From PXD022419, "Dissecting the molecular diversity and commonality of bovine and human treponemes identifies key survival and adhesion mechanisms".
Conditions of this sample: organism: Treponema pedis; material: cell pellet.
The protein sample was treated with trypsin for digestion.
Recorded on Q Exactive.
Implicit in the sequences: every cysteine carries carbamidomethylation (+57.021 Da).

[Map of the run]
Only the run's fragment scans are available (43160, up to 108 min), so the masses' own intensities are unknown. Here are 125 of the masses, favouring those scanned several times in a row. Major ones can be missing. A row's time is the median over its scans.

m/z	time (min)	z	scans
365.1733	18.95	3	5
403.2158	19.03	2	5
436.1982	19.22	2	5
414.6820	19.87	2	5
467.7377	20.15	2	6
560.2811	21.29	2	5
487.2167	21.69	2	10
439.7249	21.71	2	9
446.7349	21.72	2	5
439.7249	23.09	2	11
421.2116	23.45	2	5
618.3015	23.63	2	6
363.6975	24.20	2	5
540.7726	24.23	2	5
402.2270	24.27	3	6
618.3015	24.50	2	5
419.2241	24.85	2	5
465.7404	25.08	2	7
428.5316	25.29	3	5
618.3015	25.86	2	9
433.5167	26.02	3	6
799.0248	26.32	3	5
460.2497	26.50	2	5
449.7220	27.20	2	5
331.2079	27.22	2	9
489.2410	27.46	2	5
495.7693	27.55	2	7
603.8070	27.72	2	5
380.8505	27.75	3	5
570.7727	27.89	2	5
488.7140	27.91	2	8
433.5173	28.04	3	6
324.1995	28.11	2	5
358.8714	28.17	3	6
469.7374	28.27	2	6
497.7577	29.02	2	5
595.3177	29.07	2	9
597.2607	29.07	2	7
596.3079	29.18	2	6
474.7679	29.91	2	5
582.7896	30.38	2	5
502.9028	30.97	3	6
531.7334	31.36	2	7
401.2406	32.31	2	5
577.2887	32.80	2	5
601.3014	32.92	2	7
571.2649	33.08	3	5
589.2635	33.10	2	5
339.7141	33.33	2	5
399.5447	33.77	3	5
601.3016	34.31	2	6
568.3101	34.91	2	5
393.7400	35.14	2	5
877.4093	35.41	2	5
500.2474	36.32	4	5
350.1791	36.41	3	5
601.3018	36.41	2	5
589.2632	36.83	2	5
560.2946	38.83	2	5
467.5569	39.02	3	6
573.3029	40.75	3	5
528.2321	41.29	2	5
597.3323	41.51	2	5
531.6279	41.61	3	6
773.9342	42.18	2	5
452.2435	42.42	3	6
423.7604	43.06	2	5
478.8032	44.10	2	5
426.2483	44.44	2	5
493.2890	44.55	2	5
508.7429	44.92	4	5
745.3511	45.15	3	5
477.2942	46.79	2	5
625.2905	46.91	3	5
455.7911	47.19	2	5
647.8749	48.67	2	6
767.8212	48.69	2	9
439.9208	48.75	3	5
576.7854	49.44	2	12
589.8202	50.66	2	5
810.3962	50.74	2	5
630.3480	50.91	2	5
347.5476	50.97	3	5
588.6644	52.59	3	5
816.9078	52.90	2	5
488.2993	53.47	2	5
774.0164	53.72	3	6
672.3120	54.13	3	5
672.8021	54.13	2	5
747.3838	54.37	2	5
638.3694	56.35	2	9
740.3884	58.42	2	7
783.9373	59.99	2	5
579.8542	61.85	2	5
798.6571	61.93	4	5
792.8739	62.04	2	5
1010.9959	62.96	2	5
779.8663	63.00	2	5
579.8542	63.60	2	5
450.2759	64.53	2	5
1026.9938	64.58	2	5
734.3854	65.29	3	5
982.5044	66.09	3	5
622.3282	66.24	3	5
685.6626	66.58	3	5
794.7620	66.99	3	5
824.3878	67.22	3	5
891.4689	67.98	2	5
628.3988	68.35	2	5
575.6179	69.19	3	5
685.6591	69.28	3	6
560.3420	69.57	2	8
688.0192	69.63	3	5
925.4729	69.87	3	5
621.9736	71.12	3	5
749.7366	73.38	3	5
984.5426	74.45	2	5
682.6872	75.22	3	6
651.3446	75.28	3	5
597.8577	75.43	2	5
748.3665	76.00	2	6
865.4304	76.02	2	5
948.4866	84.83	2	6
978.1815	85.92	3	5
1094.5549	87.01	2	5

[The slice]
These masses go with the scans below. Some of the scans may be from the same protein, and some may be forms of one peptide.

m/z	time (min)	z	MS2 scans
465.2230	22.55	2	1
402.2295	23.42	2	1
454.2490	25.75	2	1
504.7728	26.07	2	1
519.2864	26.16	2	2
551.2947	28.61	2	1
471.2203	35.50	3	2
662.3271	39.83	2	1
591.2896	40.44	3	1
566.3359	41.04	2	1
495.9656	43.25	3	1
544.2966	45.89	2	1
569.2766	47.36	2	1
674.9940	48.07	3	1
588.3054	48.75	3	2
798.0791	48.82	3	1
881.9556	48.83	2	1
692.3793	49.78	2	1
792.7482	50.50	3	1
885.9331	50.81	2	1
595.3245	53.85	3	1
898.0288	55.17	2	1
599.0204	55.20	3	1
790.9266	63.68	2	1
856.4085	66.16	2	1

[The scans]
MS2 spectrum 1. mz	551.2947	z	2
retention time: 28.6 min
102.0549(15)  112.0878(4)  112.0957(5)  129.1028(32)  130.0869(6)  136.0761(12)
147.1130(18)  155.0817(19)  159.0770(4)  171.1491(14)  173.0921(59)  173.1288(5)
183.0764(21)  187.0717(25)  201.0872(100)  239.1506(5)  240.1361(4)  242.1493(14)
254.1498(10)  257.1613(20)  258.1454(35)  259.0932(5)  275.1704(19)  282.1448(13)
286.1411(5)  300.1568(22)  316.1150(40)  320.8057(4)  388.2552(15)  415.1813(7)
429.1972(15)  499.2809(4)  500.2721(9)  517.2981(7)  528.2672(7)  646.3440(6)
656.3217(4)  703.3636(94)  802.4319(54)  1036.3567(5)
Fragment matches: y1 at 147.1130, y2 at 275.1704, y3 at 388.2552, y4 at 517.2981, y5 at 646.3440, y6 at 703.3636, y7 at 802.4319, b2 at 201.0872, b3 at 300.1568, y1-H2O at 129.1028, y1-NH3 at 130.0869, y2-H2O at 257.1613, y2-NH3 at 258.1454, y4-NH3 at 500.2721, b2-H2O at 183.0764, b3-H2O at 282.1448, a1 at 102.0549, a2 at 173.0921, internal GE-CO at 159.0770, internal GE at 187.0717, internal LQ at 242.1493, internal EE at 259.0932, internal VGE at 286.1411, internal GEE at 316.1150, internal VGEE at 415.1813, internal GEEL at 429.1972
Match: EAVVGEELQK 99%

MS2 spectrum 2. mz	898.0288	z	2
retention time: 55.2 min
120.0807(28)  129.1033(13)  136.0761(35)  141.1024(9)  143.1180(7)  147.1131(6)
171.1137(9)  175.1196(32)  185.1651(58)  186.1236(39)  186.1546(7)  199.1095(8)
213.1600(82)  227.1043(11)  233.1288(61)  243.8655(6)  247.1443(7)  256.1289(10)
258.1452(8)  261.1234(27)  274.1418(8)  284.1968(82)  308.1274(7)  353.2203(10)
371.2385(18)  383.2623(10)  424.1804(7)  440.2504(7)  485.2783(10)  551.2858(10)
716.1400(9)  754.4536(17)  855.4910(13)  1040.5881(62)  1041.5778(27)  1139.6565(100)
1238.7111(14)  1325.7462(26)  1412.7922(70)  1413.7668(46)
Fragment matches: y1 at 175.1196, y3 at 371.2385, y4 at 485.2783, y7 at 754.4536, y8 at 855.4910, y10 at 1040.5881, y11 at 1139.6565, y12 at 1238.7111, y13 at 1325.7462, y14 at 1412.7922, b2 at 213.1600, b3 at 284.1968, b4 at 383.2623, b11 at 1041.5778, a2 at 185.1651, internal VA-CO at 143.1180, internal VA at 171.1137, internal AVS at 258.1452
Match: IVAVSSVVNATGVINPVR 99%

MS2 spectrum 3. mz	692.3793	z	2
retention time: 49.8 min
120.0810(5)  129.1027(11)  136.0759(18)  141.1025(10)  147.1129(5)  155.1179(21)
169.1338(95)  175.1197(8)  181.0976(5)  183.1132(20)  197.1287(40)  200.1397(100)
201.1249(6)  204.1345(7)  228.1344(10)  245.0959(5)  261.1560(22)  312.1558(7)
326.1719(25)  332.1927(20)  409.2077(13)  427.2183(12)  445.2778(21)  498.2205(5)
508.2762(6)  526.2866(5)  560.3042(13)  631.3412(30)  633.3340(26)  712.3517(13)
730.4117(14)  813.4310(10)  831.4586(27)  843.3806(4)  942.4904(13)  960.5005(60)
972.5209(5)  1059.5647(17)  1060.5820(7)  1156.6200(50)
Fragment matches: y1 at 147.1129, y2 at 204.1345, y3 at 261.1560, y4 at 332.1927, y5 at 445.2778, y6 at 560.3042, y7 at 631.3412, y8 at 730.4117, y9 at 831.4586, y10 at 960.5005, y11 at 1059.5647, y12 at 1156.6200, b2 at 228.1344, y1-H2O at 129.1027, y10-H2O at 942.4904, a2 at 200.1397, internal PV-CO at 169.1338, internal TV-H2O at 183.1132, internal PV at 197.1287, internal TV at 201.1249, internal PVE at 326.1719, internal PVET at 427.2183, internal PVETV at 526.2866
Match: NIPVETVADLAGGK 99%

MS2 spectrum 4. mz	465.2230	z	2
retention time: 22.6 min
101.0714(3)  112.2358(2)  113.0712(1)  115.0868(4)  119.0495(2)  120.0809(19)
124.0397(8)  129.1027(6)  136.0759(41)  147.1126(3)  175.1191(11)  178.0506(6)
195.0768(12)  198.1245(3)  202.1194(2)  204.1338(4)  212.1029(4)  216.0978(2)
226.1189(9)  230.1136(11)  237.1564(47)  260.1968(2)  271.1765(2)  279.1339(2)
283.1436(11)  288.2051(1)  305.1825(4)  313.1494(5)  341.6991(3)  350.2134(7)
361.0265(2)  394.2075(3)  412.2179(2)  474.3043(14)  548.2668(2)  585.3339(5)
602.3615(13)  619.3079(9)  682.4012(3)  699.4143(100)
Fragment matches: y1 at 147.1126, y2 at 204.1338, y3 at 305.1825, y5 at 548.2668, y6 at 619.3079, y1-H2O at 129.1027, a2 at 283.1436, immonium F at 120.0809, immonium Y at 136.0759
Match: YFAENTGK 99%

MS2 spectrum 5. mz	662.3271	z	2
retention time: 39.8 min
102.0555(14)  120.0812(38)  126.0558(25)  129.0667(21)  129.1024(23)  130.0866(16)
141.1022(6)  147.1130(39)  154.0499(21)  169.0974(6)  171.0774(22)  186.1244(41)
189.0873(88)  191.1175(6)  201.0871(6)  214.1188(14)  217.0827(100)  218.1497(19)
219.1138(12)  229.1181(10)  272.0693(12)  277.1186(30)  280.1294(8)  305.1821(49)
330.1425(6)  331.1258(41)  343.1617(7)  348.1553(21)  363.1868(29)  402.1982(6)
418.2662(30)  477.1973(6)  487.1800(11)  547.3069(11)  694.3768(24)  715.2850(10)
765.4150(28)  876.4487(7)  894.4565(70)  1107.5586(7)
Fragment matches: y1 at 147.1130, y2 at 218.1497, y3 at 305.1821, y4 at 418.2662, y5 at 547.3069, y6 at 694.3768, y7 at 765.4150, y8 at 894.4565, y10 at 1107.5586, b2 at 217.0827, b3 at 331.1258, y1-H2O at 129.1024, y1-NH3 at 130.0866, y8-H2O at 876.4487, a2 at 189.0873, internal NV-CO at 186.1244, internal AF-CO at 191.1175, internal EA at 201.0871, internal NV at 214.1188, internal AF at 219.1138, internal VE at 229.1181, internal FE at 277.1186, internal EAF-H2O at 330.1425, internal ENV at 343.1617, internal EAF at 348.1553, internal EAFE at 477.1973, immonium E at 102.0555, immonium F at 120.0812
Match: SENVEAFELSAK 99%

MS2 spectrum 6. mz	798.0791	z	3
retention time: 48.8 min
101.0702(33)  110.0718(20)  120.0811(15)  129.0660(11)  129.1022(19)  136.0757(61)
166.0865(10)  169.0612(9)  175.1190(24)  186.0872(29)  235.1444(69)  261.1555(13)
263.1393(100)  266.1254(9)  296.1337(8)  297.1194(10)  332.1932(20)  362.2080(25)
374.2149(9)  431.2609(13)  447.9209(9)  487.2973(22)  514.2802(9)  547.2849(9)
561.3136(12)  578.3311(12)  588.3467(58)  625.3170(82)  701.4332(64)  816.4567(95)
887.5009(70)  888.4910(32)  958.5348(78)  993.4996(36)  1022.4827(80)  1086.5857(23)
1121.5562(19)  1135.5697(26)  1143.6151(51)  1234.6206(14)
Fragment matches: y1 at 175.1190, y3 at 374.2149, y4 at 487.2973, y5 at 588.3467, y6 at 701.4332, y7 at 816.4567, y8 at 887.5009, y9 at 958.5348, y10 at 1086.5857, y11 at 1143.6151, b5 at 625.3170, b9 at 1022.4827, b10 at 1121.5562, b5-CH4SO at 561.3136, internal QG at 186.0872, internal HQ at 266.1254, immonium Q at 101.0702, immonium H at 110.0718
Match: VM(+15.99)IHQPWGGVQGQAADITIQAR 99%

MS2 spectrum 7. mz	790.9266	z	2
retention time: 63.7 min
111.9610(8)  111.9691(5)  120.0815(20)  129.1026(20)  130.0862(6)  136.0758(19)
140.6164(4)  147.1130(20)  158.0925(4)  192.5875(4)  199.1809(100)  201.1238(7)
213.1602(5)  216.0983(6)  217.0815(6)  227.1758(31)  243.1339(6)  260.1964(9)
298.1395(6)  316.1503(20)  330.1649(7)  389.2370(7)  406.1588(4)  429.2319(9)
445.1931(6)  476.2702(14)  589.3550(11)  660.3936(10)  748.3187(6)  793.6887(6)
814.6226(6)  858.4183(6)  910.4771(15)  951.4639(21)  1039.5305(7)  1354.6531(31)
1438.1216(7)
Fragment matches: y1 at 147.1130, y2 at 260.1964, y3 at 389.2370, y4 at 476.2702, y5 at 589.3550, y6 at 660.3936, y8 at 910.4771, y9 at 1039.5305, y12 at 1354.6531, b2 at 227.1758, b4 at 429.2319, y1-H2O at 129.1026, y1-NH3 at 130.0862, a2 at 199.1809, internal IS at 201.1238, internal ES at 217.0815, internal LE at 243.1339, internal ISD-H2O at 298.1395, internal ISD at 316.1503, internal LES at 330.1649, internal SDLE at 445.1931, immonium Y at 136.0758
Match: IISDLESYALSELK 99%

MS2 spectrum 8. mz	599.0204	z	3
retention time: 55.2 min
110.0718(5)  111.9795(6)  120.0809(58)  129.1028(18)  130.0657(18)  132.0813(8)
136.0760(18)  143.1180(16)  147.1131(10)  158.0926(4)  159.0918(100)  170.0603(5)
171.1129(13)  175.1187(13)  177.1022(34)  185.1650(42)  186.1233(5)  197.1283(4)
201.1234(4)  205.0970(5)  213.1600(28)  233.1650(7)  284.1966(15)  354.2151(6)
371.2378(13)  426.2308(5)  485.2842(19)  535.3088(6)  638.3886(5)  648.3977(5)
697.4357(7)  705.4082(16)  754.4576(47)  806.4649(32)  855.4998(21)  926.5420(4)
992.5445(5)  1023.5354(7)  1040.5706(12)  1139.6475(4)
The same neutral mass as scan 2, at another charge and at about the same time. The peaks in common include scan 2's b3, y1, y3, y4, y7, y8, y10 and y11.
Fragment matches: y1 at 175.1187, y3 at 371.2378, y3++ at 186.1233, y4 at 485.2842, y6 at 697.4357, y7 at 754.4576, y8 at 855.4998, y9 at 926.5420, y10 at 1040.5706, y11 at 1139.6475, b2 at 213.1600, b3 at 284.1966, y1-NH3 at 158.0926, y3-NH3 at 354.2151, b7-H2O at 638.3886, a2 at 185.1650
Match: IVAVSSVVNATGVINPVR 99%
Probably co-isolated: GFWTGLSSTLK, charge 2, m/z 598.82; its peaks: y1 at 147.1131, b2 at 205.0970, y5 at 535.3088, y7 at 705.4082, y8 at 806.4649, y9 at 992.5445

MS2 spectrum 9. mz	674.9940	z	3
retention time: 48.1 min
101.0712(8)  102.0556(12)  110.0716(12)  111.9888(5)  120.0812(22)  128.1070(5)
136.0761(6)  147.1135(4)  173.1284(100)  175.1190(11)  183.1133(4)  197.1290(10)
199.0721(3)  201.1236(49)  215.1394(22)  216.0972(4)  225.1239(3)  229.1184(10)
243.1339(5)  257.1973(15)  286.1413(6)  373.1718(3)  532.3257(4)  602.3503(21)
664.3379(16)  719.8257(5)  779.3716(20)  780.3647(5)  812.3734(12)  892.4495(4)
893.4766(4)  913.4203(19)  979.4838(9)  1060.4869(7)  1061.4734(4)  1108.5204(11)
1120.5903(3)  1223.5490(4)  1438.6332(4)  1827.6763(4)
Fragment matches: y1 at 175.1190, y8 at 812.3734, y9 at 913.4203, y10 at 1060.4869, y11 at 1223.5490, y13 at 1438.6332, y13++ at 719.8257, b2 at 201.1236, b2-H2O at 183.1133, a2 at 173.1284, internal TN at 216.0972, internal ID at 229.1184, internal IDG at 286.1413, internal DGVT at 373.1718, immonium H at 110.0716, immonium F at 120.0812, immonium Y at 136.0761
Match: TVIDGVTNYFTHSNGNAGR 90%
Probably co-isolated: ELESLDFNEVR, charge 2, m/z 675.83; its peaks: b2 at 243.1339, y5 at 664.3379, y7 at 892.4495, y8 at 979.4838, y9 at 1108.5204

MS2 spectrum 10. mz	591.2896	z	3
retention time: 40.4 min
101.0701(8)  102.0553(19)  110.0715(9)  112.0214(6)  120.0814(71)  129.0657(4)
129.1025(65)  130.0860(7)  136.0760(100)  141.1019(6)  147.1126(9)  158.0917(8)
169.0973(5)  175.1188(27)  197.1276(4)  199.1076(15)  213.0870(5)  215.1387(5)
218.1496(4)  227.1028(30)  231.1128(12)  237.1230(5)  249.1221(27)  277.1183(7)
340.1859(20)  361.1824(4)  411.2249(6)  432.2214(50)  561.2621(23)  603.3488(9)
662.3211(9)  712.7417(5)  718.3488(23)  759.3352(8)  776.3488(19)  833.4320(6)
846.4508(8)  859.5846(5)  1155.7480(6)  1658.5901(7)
Fragment matches: y1 at 175.1188, y3 at 361.1824, y4 at 432.2214, y5 at 561.2621, y7 at 776.3488, b5 at 603.3488, b7 at 833.4320, y1-NH3 at 158.0917, y7-NH3 at 759.3352, b3-NH3 at 340.1859, internal AG-CO at 101.0701, internal AG at 129.0657, immonium E at 102.0553, immonium F at 120.0814, immonium Y at 136.0760
Match: KLDFVETYNTEAGER 99%

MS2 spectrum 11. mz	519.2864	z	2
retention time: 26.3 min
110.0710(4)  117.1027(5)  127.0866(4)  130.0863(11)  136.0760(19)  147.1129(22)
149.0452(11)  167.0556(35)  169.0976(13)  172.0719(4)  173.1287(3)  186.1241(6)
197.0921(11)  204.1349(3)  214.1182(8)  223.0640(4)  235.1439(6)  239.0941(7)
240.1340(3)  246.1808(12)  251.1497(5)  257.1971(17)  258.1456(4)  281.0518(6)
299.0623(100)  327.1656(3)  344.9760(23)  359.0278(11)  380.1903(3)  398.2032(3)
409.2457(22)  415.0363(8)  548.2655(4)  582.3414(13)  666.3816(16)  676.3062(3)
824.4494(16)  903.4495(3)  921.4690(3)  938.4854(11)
Fragment matches: no ion series assigned
Match: unknown

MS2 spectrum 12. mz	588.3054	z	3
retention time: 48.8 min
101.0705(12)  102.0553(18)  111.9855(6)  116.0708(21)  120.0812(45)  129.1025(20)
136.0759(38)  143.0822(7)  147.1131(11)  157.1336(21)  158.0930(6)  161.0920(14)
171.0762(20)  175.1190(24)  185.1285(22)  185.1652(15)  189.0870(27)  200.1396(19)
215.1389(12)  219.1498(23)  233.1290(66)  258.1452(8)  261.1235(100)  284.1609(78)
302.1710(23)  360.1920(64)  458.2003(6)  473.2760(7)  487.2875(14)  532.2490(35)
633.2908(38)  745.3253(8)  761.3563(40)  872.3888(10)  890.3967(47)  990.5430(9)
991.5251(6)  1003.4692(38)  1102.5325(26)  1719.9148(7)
Fragment matches: y1 at 175.1190, y5 at 532.2490, y6 at 633.2908, y7 at 761.3563, y8 at 890.3967, y9 at 1003.4692, y10 at 1102.5325, b2 at 189.0870, b3 at 302.1710, y1-NH3 at 158.0930, y4-NH3 at 458.2003, y8-H2O at 872.3888, b2-H2O at 171.0762, b3-H2O at 284.1609, a2 at 161.0920, internal TL at 215.1389, internal PY-CO at 233.1290, internal PY at 261.1235, internal VPY at 360.1920, internal LVPY at 473.2760, immonium Q at 101.0705, immonium E at 102.0553, immonium Y at 136.0759
Match: STLVPYVIEQTGNGER 99%

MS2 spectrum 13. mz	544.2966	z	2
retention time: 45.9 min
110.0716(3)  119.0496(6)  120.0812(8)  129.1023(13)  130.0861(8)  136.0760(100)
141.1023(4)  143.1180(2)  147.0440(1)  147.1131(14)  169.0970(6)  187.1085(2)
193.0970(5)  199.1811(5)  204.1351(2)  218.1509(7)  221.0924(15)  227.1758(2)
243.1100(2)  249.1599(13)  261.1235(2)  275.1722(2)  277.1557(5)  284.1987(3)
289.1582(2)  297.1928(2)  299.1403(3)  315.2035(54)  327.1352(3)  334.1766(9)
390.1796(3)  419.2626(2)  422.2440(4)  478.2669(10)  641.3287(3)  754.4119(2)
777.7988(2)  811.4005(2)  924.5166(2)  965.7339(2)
Fragment matches: y1 at 147.1131, y2 at 218.1509, y3 at 315.2035, y4 at 478.2669, y5 at 641.3287, y6 at 754.4119, y8 at 924.5166, b2 at 221.0924, b3 at 334.1766, y1-H2O at 129.1023, y1-NH3 at 130.0861, y3-H2O at 297.1928, a2 at 193.0970, internal PA-CO at 141.1023, internal PA at 169.0970, internal LL-CO at 199.1811, internal LL at 227.1758, internal LY-CO at 249.1599, internal YP at 261.1235, internal LY at 277.1557, internal GLL at 284.1987, internal YY-CO at 299.1403, internal YY at 327.1352, immonium Y at 136.0760
Match: YGLLYYPAK 99%

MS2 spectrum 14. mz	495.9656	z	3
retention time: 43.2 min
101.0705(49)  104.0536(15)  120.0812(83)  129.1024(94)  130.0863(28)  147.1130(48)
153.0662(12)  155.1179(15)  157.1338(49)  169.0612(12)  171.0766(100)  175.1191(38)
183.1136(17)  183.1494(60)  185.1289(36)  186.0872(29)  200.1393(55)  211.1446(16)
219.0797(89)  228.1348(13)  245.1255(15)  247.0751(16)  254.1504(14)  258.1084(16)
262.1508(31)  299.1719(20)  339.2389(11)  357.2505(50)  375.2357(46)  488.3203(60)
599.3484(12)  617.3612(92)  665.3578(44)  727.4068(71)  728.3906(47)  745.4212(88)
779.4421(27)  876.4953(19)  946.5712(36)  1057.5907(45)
Fragment matches: y1 at 147.1130, y3 at 357.2505, y9 at 946.5712, b2 at 185.1289, b3 at 299.1719, y1-H2O at 129.1024, y1-NH3 at 130.0863, y3-H2O at 339.2389, a2 at 157.1338, immonium Q at 101.0705, immonium F at 120.0812
Match: LANIQGGFSIKPIK 90%
Probably co-isolated: DMQELLSR, charge 2, m/z 496.25; its peaks: y1 at 175.1191, b2 at 247.0751, y2 at 262.1508, y3 at 375.2357, y4 at 488.3203, y5 at 617.3612, y6 at 745.4212

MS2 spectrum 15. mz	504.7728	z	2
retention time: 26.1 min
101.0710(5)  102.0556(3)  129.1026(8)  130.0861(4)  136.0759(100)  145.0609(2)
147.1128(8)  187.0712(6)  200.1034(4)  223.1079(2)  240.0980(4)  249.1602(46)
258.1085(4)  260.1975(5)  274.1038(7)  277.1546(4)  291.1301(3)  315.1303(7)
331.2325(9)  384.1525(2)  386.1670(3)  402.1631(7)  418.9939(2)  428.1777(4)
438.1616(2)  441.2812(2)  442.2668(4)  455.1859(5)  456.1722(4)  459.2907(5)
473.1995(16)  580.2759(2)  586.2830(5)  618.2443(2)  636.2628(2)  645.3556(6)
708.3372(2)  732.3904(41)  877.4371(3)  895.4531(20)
Fragment matches: y1 at 147.1128, y2 at 260.1975, y3 at 331.2325, y4 at 459.2907, y6 at 645.3556, y7 at 732.3904, y8 at 895.4531, b2 at 277.1546, y1-H2O at 129.1026, y1-NH3 at 130.0861, y4-H2O at 441.2812, y4-NH3 at 442.2668, y8-H2O at 877.4371, a2 at 249.1602, internal SG at 145.0609, internal GE at 187.0712, internal QA at 200.1034, internal EQ-H2O at 240.0980, internal EQ at 258.1085, internal SGE at 274.1038, internal GEQ at 315.1303, internal GEQA at 386.1670, internal SGEQ at 402.1631, immonium Q at 101.0710, immonium E at 102.0556, immonium Y at 136.0759
Match: IYSGEQALK 99%

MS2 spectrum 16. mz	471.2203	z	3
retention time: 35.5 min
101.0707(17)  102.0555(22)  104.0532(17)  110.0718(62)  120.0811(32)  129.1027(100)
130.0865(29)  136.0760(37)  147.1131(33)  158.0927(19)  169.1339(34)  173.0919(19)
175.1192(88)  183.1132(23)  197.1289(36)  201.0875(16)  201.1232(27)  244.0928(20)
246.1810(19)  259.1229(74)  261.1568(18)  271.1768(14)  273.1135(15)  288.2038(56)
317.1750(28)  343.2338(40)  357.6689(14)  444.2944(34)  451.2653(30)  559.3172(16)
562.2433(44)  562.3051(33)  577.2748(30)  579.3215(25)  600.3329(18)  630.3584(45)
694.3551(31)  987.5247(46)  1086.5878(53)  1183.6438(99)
Fragment matches: y1 at 175.1192, y2 at 288.2038, y3 at 451.2653, y4 at 579.3215, y5 at 694.3551, y1-NH3 at 158.0927, y2-NH3 at 271.1768, y4-NH3 at 562.3051, immonium Q at 101.0707, immonium Y at 136.0760
Match: CKDWQDQYLR 98%

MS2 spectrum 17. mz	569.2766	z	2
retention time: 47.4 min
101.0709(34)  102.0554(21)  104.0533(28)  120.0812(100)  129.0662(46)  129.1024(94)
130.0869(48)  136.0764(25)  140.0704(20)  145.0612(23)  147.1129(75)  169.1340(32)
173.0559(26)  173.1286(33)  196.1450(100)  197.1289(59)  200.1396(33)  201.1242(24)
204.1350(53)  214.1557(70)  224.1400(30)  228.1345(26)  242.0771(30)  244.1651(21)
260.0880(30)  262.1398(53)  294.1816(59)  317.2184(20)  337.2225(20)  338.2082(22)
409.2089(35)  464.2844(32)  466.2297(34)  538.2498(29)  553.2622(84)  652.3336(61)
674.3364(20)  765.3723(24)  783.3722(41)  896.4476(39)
Fragment matches: y1 at 147.1129, y2 at 294.1816, y3 at 409.2089, y4 at 538.2498, y6 at 765.3723, b2 at 173.0559, b3 at 260.0880, y1-H2O at 129.1024, y1-NH3 at 130.0869, b3-H2O at 242.0771, a2 at 145.0612, immonium E at 102.0554, immonium F at 120.0812
Match: DGSLNIEDFK 99%
Probably co-isolated: QLLMVSGFDK, charge 2, m/z 569.30; its peaks: y2 at 262.1398, y4 at 466.2297, y5 at 553.2622, y6 at 652.3336, y7 at 783.3722

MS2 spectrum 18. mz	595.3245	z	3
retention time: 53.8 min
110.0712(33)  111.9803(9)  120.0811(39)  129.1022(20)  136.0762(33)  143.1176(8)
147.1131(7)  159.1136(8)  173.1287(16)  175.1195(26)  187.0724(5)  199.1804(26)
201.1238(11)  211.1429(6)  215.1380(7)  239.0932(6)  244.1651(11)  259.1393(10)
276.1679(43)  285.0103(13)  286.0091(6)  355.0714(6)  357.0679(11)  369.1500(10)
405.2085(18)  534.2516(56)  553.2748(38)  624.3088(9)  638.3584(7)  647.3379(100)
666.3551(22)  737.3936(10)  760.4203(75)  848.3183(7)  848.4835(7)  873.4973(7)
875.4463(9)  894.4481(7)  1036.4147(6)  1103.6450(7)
Fragment matches: y1 at 175.1195, y2 at 276.1679, y3 at 405.2085, y4 at 534.2516, y5 at 647.3379, y6 at 760.4203, y7 at 873.4973, b4 at 369.1500, b6 at 553.2748, b7 at 666.3551, b8 at 737.3936, y2-NH3 at 259.1393, a7 at 638.3584, internal SL-CO at 173.1287, internal SL at 201.1238, immonium H at 110.0712
Match: GSHSLAIASSILIEETR 99%

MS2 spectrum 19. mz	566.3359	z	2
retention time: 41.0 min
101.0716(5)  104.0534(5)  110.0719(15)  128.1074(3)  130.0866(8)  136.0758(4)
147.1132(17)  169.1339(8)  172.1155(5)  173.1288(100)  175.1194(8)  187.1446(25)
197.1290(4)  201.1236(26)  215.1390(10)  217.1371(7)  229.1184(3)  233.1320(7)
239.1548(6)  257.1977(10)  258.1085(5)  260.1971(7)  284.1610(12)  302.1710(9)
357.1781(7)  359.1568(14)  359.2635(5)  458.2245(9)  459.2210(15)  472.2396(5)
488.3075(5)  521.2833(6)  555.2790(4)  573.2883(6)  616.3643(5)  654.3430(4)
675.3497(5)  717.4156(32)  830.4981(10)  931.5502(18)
Fragment matches: y1 at 147.1132, y2 at 260.1971, y3 at 359.2635, y4 at 488.3075, y5 at 616.3643, y6 at 717.4156, y7 at 830.4981, y8 at 931.5502, b2 at 201.1236, b3 at 302.1710, y1-NH3 at 130.0866, b3-H2O at 284.1610, a2 at 173.1288, internal LT-CO at 187.1446, internal LT-H2O at 197.1290, internal LT at 215.1390, internal EV at 229.1184, internal QE at 258.1085, internal QEV at 357.1781, internal TQE at 359.1568, internal TQEV at 458.2245, internal LTQE at 472.2396, immonium Q at 101.0716
Match: SLTLTQEVIK 99%

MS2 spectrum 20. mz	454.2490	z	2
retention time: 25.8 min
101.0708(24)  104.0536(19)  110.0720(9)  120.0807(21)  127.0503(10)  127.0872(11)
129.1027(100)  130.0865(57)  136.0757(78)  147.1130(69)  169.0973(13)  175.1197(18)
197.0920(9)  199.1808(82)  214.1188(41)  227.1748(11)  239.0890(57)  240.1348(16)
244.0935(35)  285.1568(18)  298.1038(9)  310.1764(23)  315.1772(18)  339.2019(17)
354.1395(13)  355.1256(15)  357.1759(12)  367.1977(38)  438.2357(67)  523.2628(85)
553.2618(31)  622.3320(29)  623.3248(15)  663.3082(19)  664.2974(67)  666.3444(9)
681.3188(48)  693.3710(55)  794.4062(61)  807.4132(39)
Fragment matches: y1 at 175.1197, y4 at 523.2628, y5 at 622.3320, y6 at 693.3710, y7 at 807.4132, b2 at 214.1188, b3 at 285.1568, b2-NH3 at 197.0920, b4-NH3 at 367.1977, immonium F at 120.0807
Match: VNAVFNSR at M+1 90%

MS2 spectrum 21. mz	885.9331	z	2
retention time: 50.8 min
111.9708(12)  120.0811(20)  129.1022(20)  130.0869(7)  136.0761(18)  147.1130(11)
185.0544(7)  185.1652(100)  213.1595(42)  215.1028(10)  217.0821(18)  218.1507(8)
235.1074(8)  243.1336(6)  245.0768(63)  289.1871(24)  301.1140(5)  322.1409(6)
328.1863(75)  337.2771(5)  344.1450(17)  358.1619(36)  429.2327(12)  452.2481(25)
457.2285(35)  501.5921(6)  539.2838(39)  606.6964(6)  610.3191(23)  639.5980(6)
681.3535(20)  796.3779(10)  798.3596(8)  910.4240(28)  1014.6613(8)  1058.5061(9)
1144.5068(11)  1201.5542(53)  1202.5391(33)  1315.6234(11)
Fragment matches: y1 at 147.1130, y2 at 218.1507, y3 at 289.1871, y4 at 452.2481, y5 at 539.2838, y6 at 610.3191, y7 at 681.3535, y8 at 796.3779, y9 at 910.4240, y11 at 1144.5068, y12 at 1201.5542, b2 at 213.1595, b3 at 328.1863, b4 at 457.2285, y1-H2O at 129.1022, y1-NH3 at 130.0869, a2 at 185.1652, a4 at 429.2327, internal VD at 215.1028, internal DE-CO at 217.0821, internal SF at 235.1074, internal EL at 243.1336, internal DE at 245.0768, internal NDA at 301.1140, internal ASY at 322.1409, internal VDE at 344.1450, internal DEL at 358.1619, immonium F at 120.0811, immonium Y at 136.0761
Match: LVDELGSFNDAASYAAK 99%

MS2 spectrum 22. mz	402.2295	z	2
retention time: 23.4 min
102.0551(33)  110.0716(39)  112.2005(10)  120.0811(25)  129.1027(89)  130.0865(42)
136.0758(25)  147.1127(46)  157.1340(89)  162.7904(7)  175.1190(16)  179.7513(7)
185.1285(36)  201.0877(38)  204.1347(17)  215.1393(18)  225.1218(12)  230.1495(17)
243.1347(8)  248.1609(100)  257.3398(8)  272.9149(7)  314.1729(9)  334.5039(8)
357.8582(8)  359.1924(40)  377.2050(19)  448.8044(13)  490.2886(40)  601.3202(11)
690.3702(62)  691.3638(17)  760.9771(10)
Fragment matches: y1 at 147.1127, y2 at 248.1609, y3 at 377.2050, y4 at 490.2886, y6 at 690.3702, b2 at 185.1285, b3 at 314.1729, y1-H2O at 129.1027, y1-NH3 at 130.0865, y2-H2O at 230.1495, y3-H2O at 359.1924, y5-H2O at 601.3202, a2 at 157.1340, internal AE at 201.0877, internal EL-CO at 215.1393, internal EL-H2O at 225.1218, internal EL at 243.1347, immonium E at 102.0551
Match: LAELETK 98%

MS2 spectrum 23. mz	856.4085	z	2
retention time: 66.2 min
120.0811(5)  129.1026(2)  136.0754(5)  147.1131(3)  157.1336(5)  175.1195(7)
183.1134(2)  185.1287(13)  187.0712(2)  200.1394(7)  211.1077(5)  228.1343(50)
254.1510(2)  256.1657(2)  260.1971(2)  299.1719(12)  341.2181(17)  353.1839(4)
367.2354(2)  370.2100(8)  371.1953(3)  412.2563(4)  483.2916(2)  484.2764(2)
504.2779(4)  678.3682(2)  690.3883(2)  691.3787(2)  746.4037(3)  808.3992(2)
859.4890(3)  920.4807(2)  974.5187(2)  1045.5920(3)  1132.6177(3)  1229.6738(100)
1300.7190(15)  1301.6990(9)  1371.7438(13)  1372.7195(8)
Fragment matches: y1 at 147.1131, y2 at 260.1971, y6 at 678.3682, b2 at 187.0712, y1-H2O at 129.1026, immonium F at 120.0811
Match: ADGSENAFLEGVMMIK 80% / anything else 20%

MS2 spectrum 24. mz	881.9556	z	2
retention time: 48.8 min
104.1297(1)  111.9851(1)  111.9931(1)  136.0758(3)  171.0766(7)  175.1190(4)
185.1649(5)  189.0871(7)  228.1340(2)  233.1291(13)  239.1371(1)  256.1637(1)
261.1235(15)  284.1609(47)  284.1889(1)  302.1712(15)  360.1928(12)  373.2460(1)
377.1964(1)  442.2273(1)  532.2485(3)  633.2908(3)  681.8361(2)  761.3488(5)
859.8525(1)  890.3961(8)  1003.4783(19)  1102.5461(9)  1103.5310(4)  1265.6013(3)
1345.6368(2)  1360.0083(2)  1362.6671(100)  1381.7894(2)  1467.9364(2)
The same neutral mass as scan 12, in a different charge state and at about the same time. The peaks in common include scan 12's b3, y1, y5, y6, y7, y8, y9 and y10.
Fragment matches: y1 at 175.1190, y5 at 532.2485, y6 at 633.2908, y7 at 761.3488, y8 at 890.3961, y9 at 1003.4783, y10 at 1102.5461, y11 at 1265.6013, y12 at 1362.6671, y12++ at 681.8361, b2 at 189.0871, b3 at 302.1712, y12-NH3 at 1345.6368, b2-H2O at 171.0766, b3-H2O at 284.1609, internal PY-CO at 233.1291, internal PY at 261.1235, internal VPY at 360.1928, immonium Y at 136.0758
Match: STLVPYVIEQTGNGER 99%

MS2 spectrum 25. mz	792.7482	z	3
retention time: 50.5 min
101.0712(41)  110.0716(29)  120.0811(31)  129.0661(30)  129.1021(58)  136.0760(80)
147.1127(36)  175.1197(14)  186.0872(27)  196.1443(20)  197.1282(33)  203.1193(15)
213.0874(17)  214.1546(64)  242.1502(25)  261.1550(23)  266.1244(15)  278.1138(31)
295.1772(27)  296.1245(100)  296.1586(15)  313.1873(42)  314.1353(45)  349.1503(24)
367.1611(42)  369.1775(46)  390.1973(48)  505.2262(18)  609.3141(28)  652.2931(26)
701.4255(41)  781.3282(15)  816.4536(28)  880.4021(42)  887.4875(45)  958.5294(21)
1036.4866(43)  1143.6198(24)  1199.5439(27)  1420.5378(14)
Compared with scan 6, this peptide measures about 15.99 Da lighter. Shared peaks include that scan's y1, y6, y7, y8, y9 and y11. Shifted by that mass: that scan's b5 to 609.3141.
Fragment matches: y1 at 175.1197, y6 at 701.4255, y7 at 816.4536, y8 at 887.4875, y9 at 958.5294, y11 at 1143.6198, b5 at 609.3141, b5-H2O++ at 296.1586, a2 at 203.1193, immonium Q at 101.0712, immonium H at 110.0716
Match: VMIHQPWGGVQGQAADITIQAR 90%
Probably co-isolated: DPTAYGVVEFDEGGK, charge 2, m/z 792.37; its peaks: y1 at 147.1127, b2 at 213.0874, y3 at 261.1550, b3 at 314.1353, y4 at 390.1973, y5 at 505.2262, y6 at 652.2931, y7 at 781.3282, y8 at 880.4021, y10 at 1036.4866

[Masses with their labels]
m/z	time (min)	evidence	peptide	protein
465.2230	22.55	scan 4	YFAENTGK	clpP
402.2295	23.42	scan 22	LAELETK	grpE
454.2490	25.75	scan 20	VNAVFNSR at M+1	Cysteine desulfurase (S5ZY64)
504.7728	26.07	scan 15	IYSGEQALK	sppA
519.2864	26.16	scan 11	not assigned	-
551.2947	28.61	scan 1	EAVVGEELQK	grpE
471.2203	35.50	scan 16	CKDWQDQYLR	grpE
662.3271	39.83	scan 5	SENVEAFELSAK	grpE
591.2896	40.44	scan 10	KLDFVETYNTEAGER	Cysteine desulfurase (S5ZY64)
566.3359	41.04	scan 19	SLTLTQEVIK	sppA
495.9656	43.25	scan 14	LANIQGGFSIKPIK	sppA
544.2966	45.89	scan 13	YGLLYYPAK	grpE
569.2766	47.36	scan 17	DGSLNIEDFK	Cysteine desulfurase (S5ZY64)
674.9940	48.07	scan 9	TVIDGVTNYFTHSNGNAGR	Cysteine desulfurase (S5ZY64)
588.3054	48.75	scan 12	STLVPYVIEQTGNGER	clpP
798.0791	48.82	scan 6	VM(+15.99)IHQPWGGVQGQAADITIQAR	clpP
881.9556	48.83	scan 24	STLVPYVIEQTGNGER	clpP
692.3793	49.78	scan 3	NIPVETVADLAGGK	sppA
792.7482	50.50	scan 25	VMIHQPWGGVQGQAADITIQAR	clpP
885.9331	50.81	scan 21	LVDELGSFNDAASYAAK	sppA
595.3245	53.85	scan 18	GSHSLAIASSILIEETR	Cysteine desulfurase (S5ZY64)
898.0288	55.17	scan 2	IVAVSSVVNATGVINPVR	Cysteine desulfurase (S5ZY64)
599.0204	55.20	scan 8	IVAVSSVVNATGVINPVR	Cysteine desulfurase (S5ZY64)
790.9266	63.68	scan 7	IISDLESYALSELK	Cysteine desulfurase (S5ZY64)
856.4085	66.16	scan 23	ADGSENAFLEGVMMIK (uncertain)	grpE, if the peptide is right

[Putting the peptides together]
- Scans 1, 5, 13, 16 and 22: 5 peptides of Protein GrpE (grpE, S5ZVZ4, Treponema pedis). These scans cover residues 68-96, 179-187 and 209-218 of its 257 residues. Scan 23 may belong here too.
- Scans 2, 7, 8, 9, 10, 17, 18 and 20: 7 peptides of Cysteine desulfurase (TPE_0457, S5ZY64, Treponema pedis). These scans cover residues 29-64, 140-149, 158-175, 295-323 and 393-400 of its 400 residues.
- Scans 3, 14, 15, 19 and 21: 5 peptides of Signal peptide peptidase SppA (sppA, S5ZZ90, Treponema pedis). These scans cover residues 498-520, 523-553 and 555-564 of its 610 residues.
- Scans 4, 6, 12, 24 and 25: 3 peptides of ATP-dependent Clp protease proteolytic subunit (clpP, S6A8C4, Treponema pedis). These scans cover residues 2-17, 121-142 and 154-161 of its 199 residues.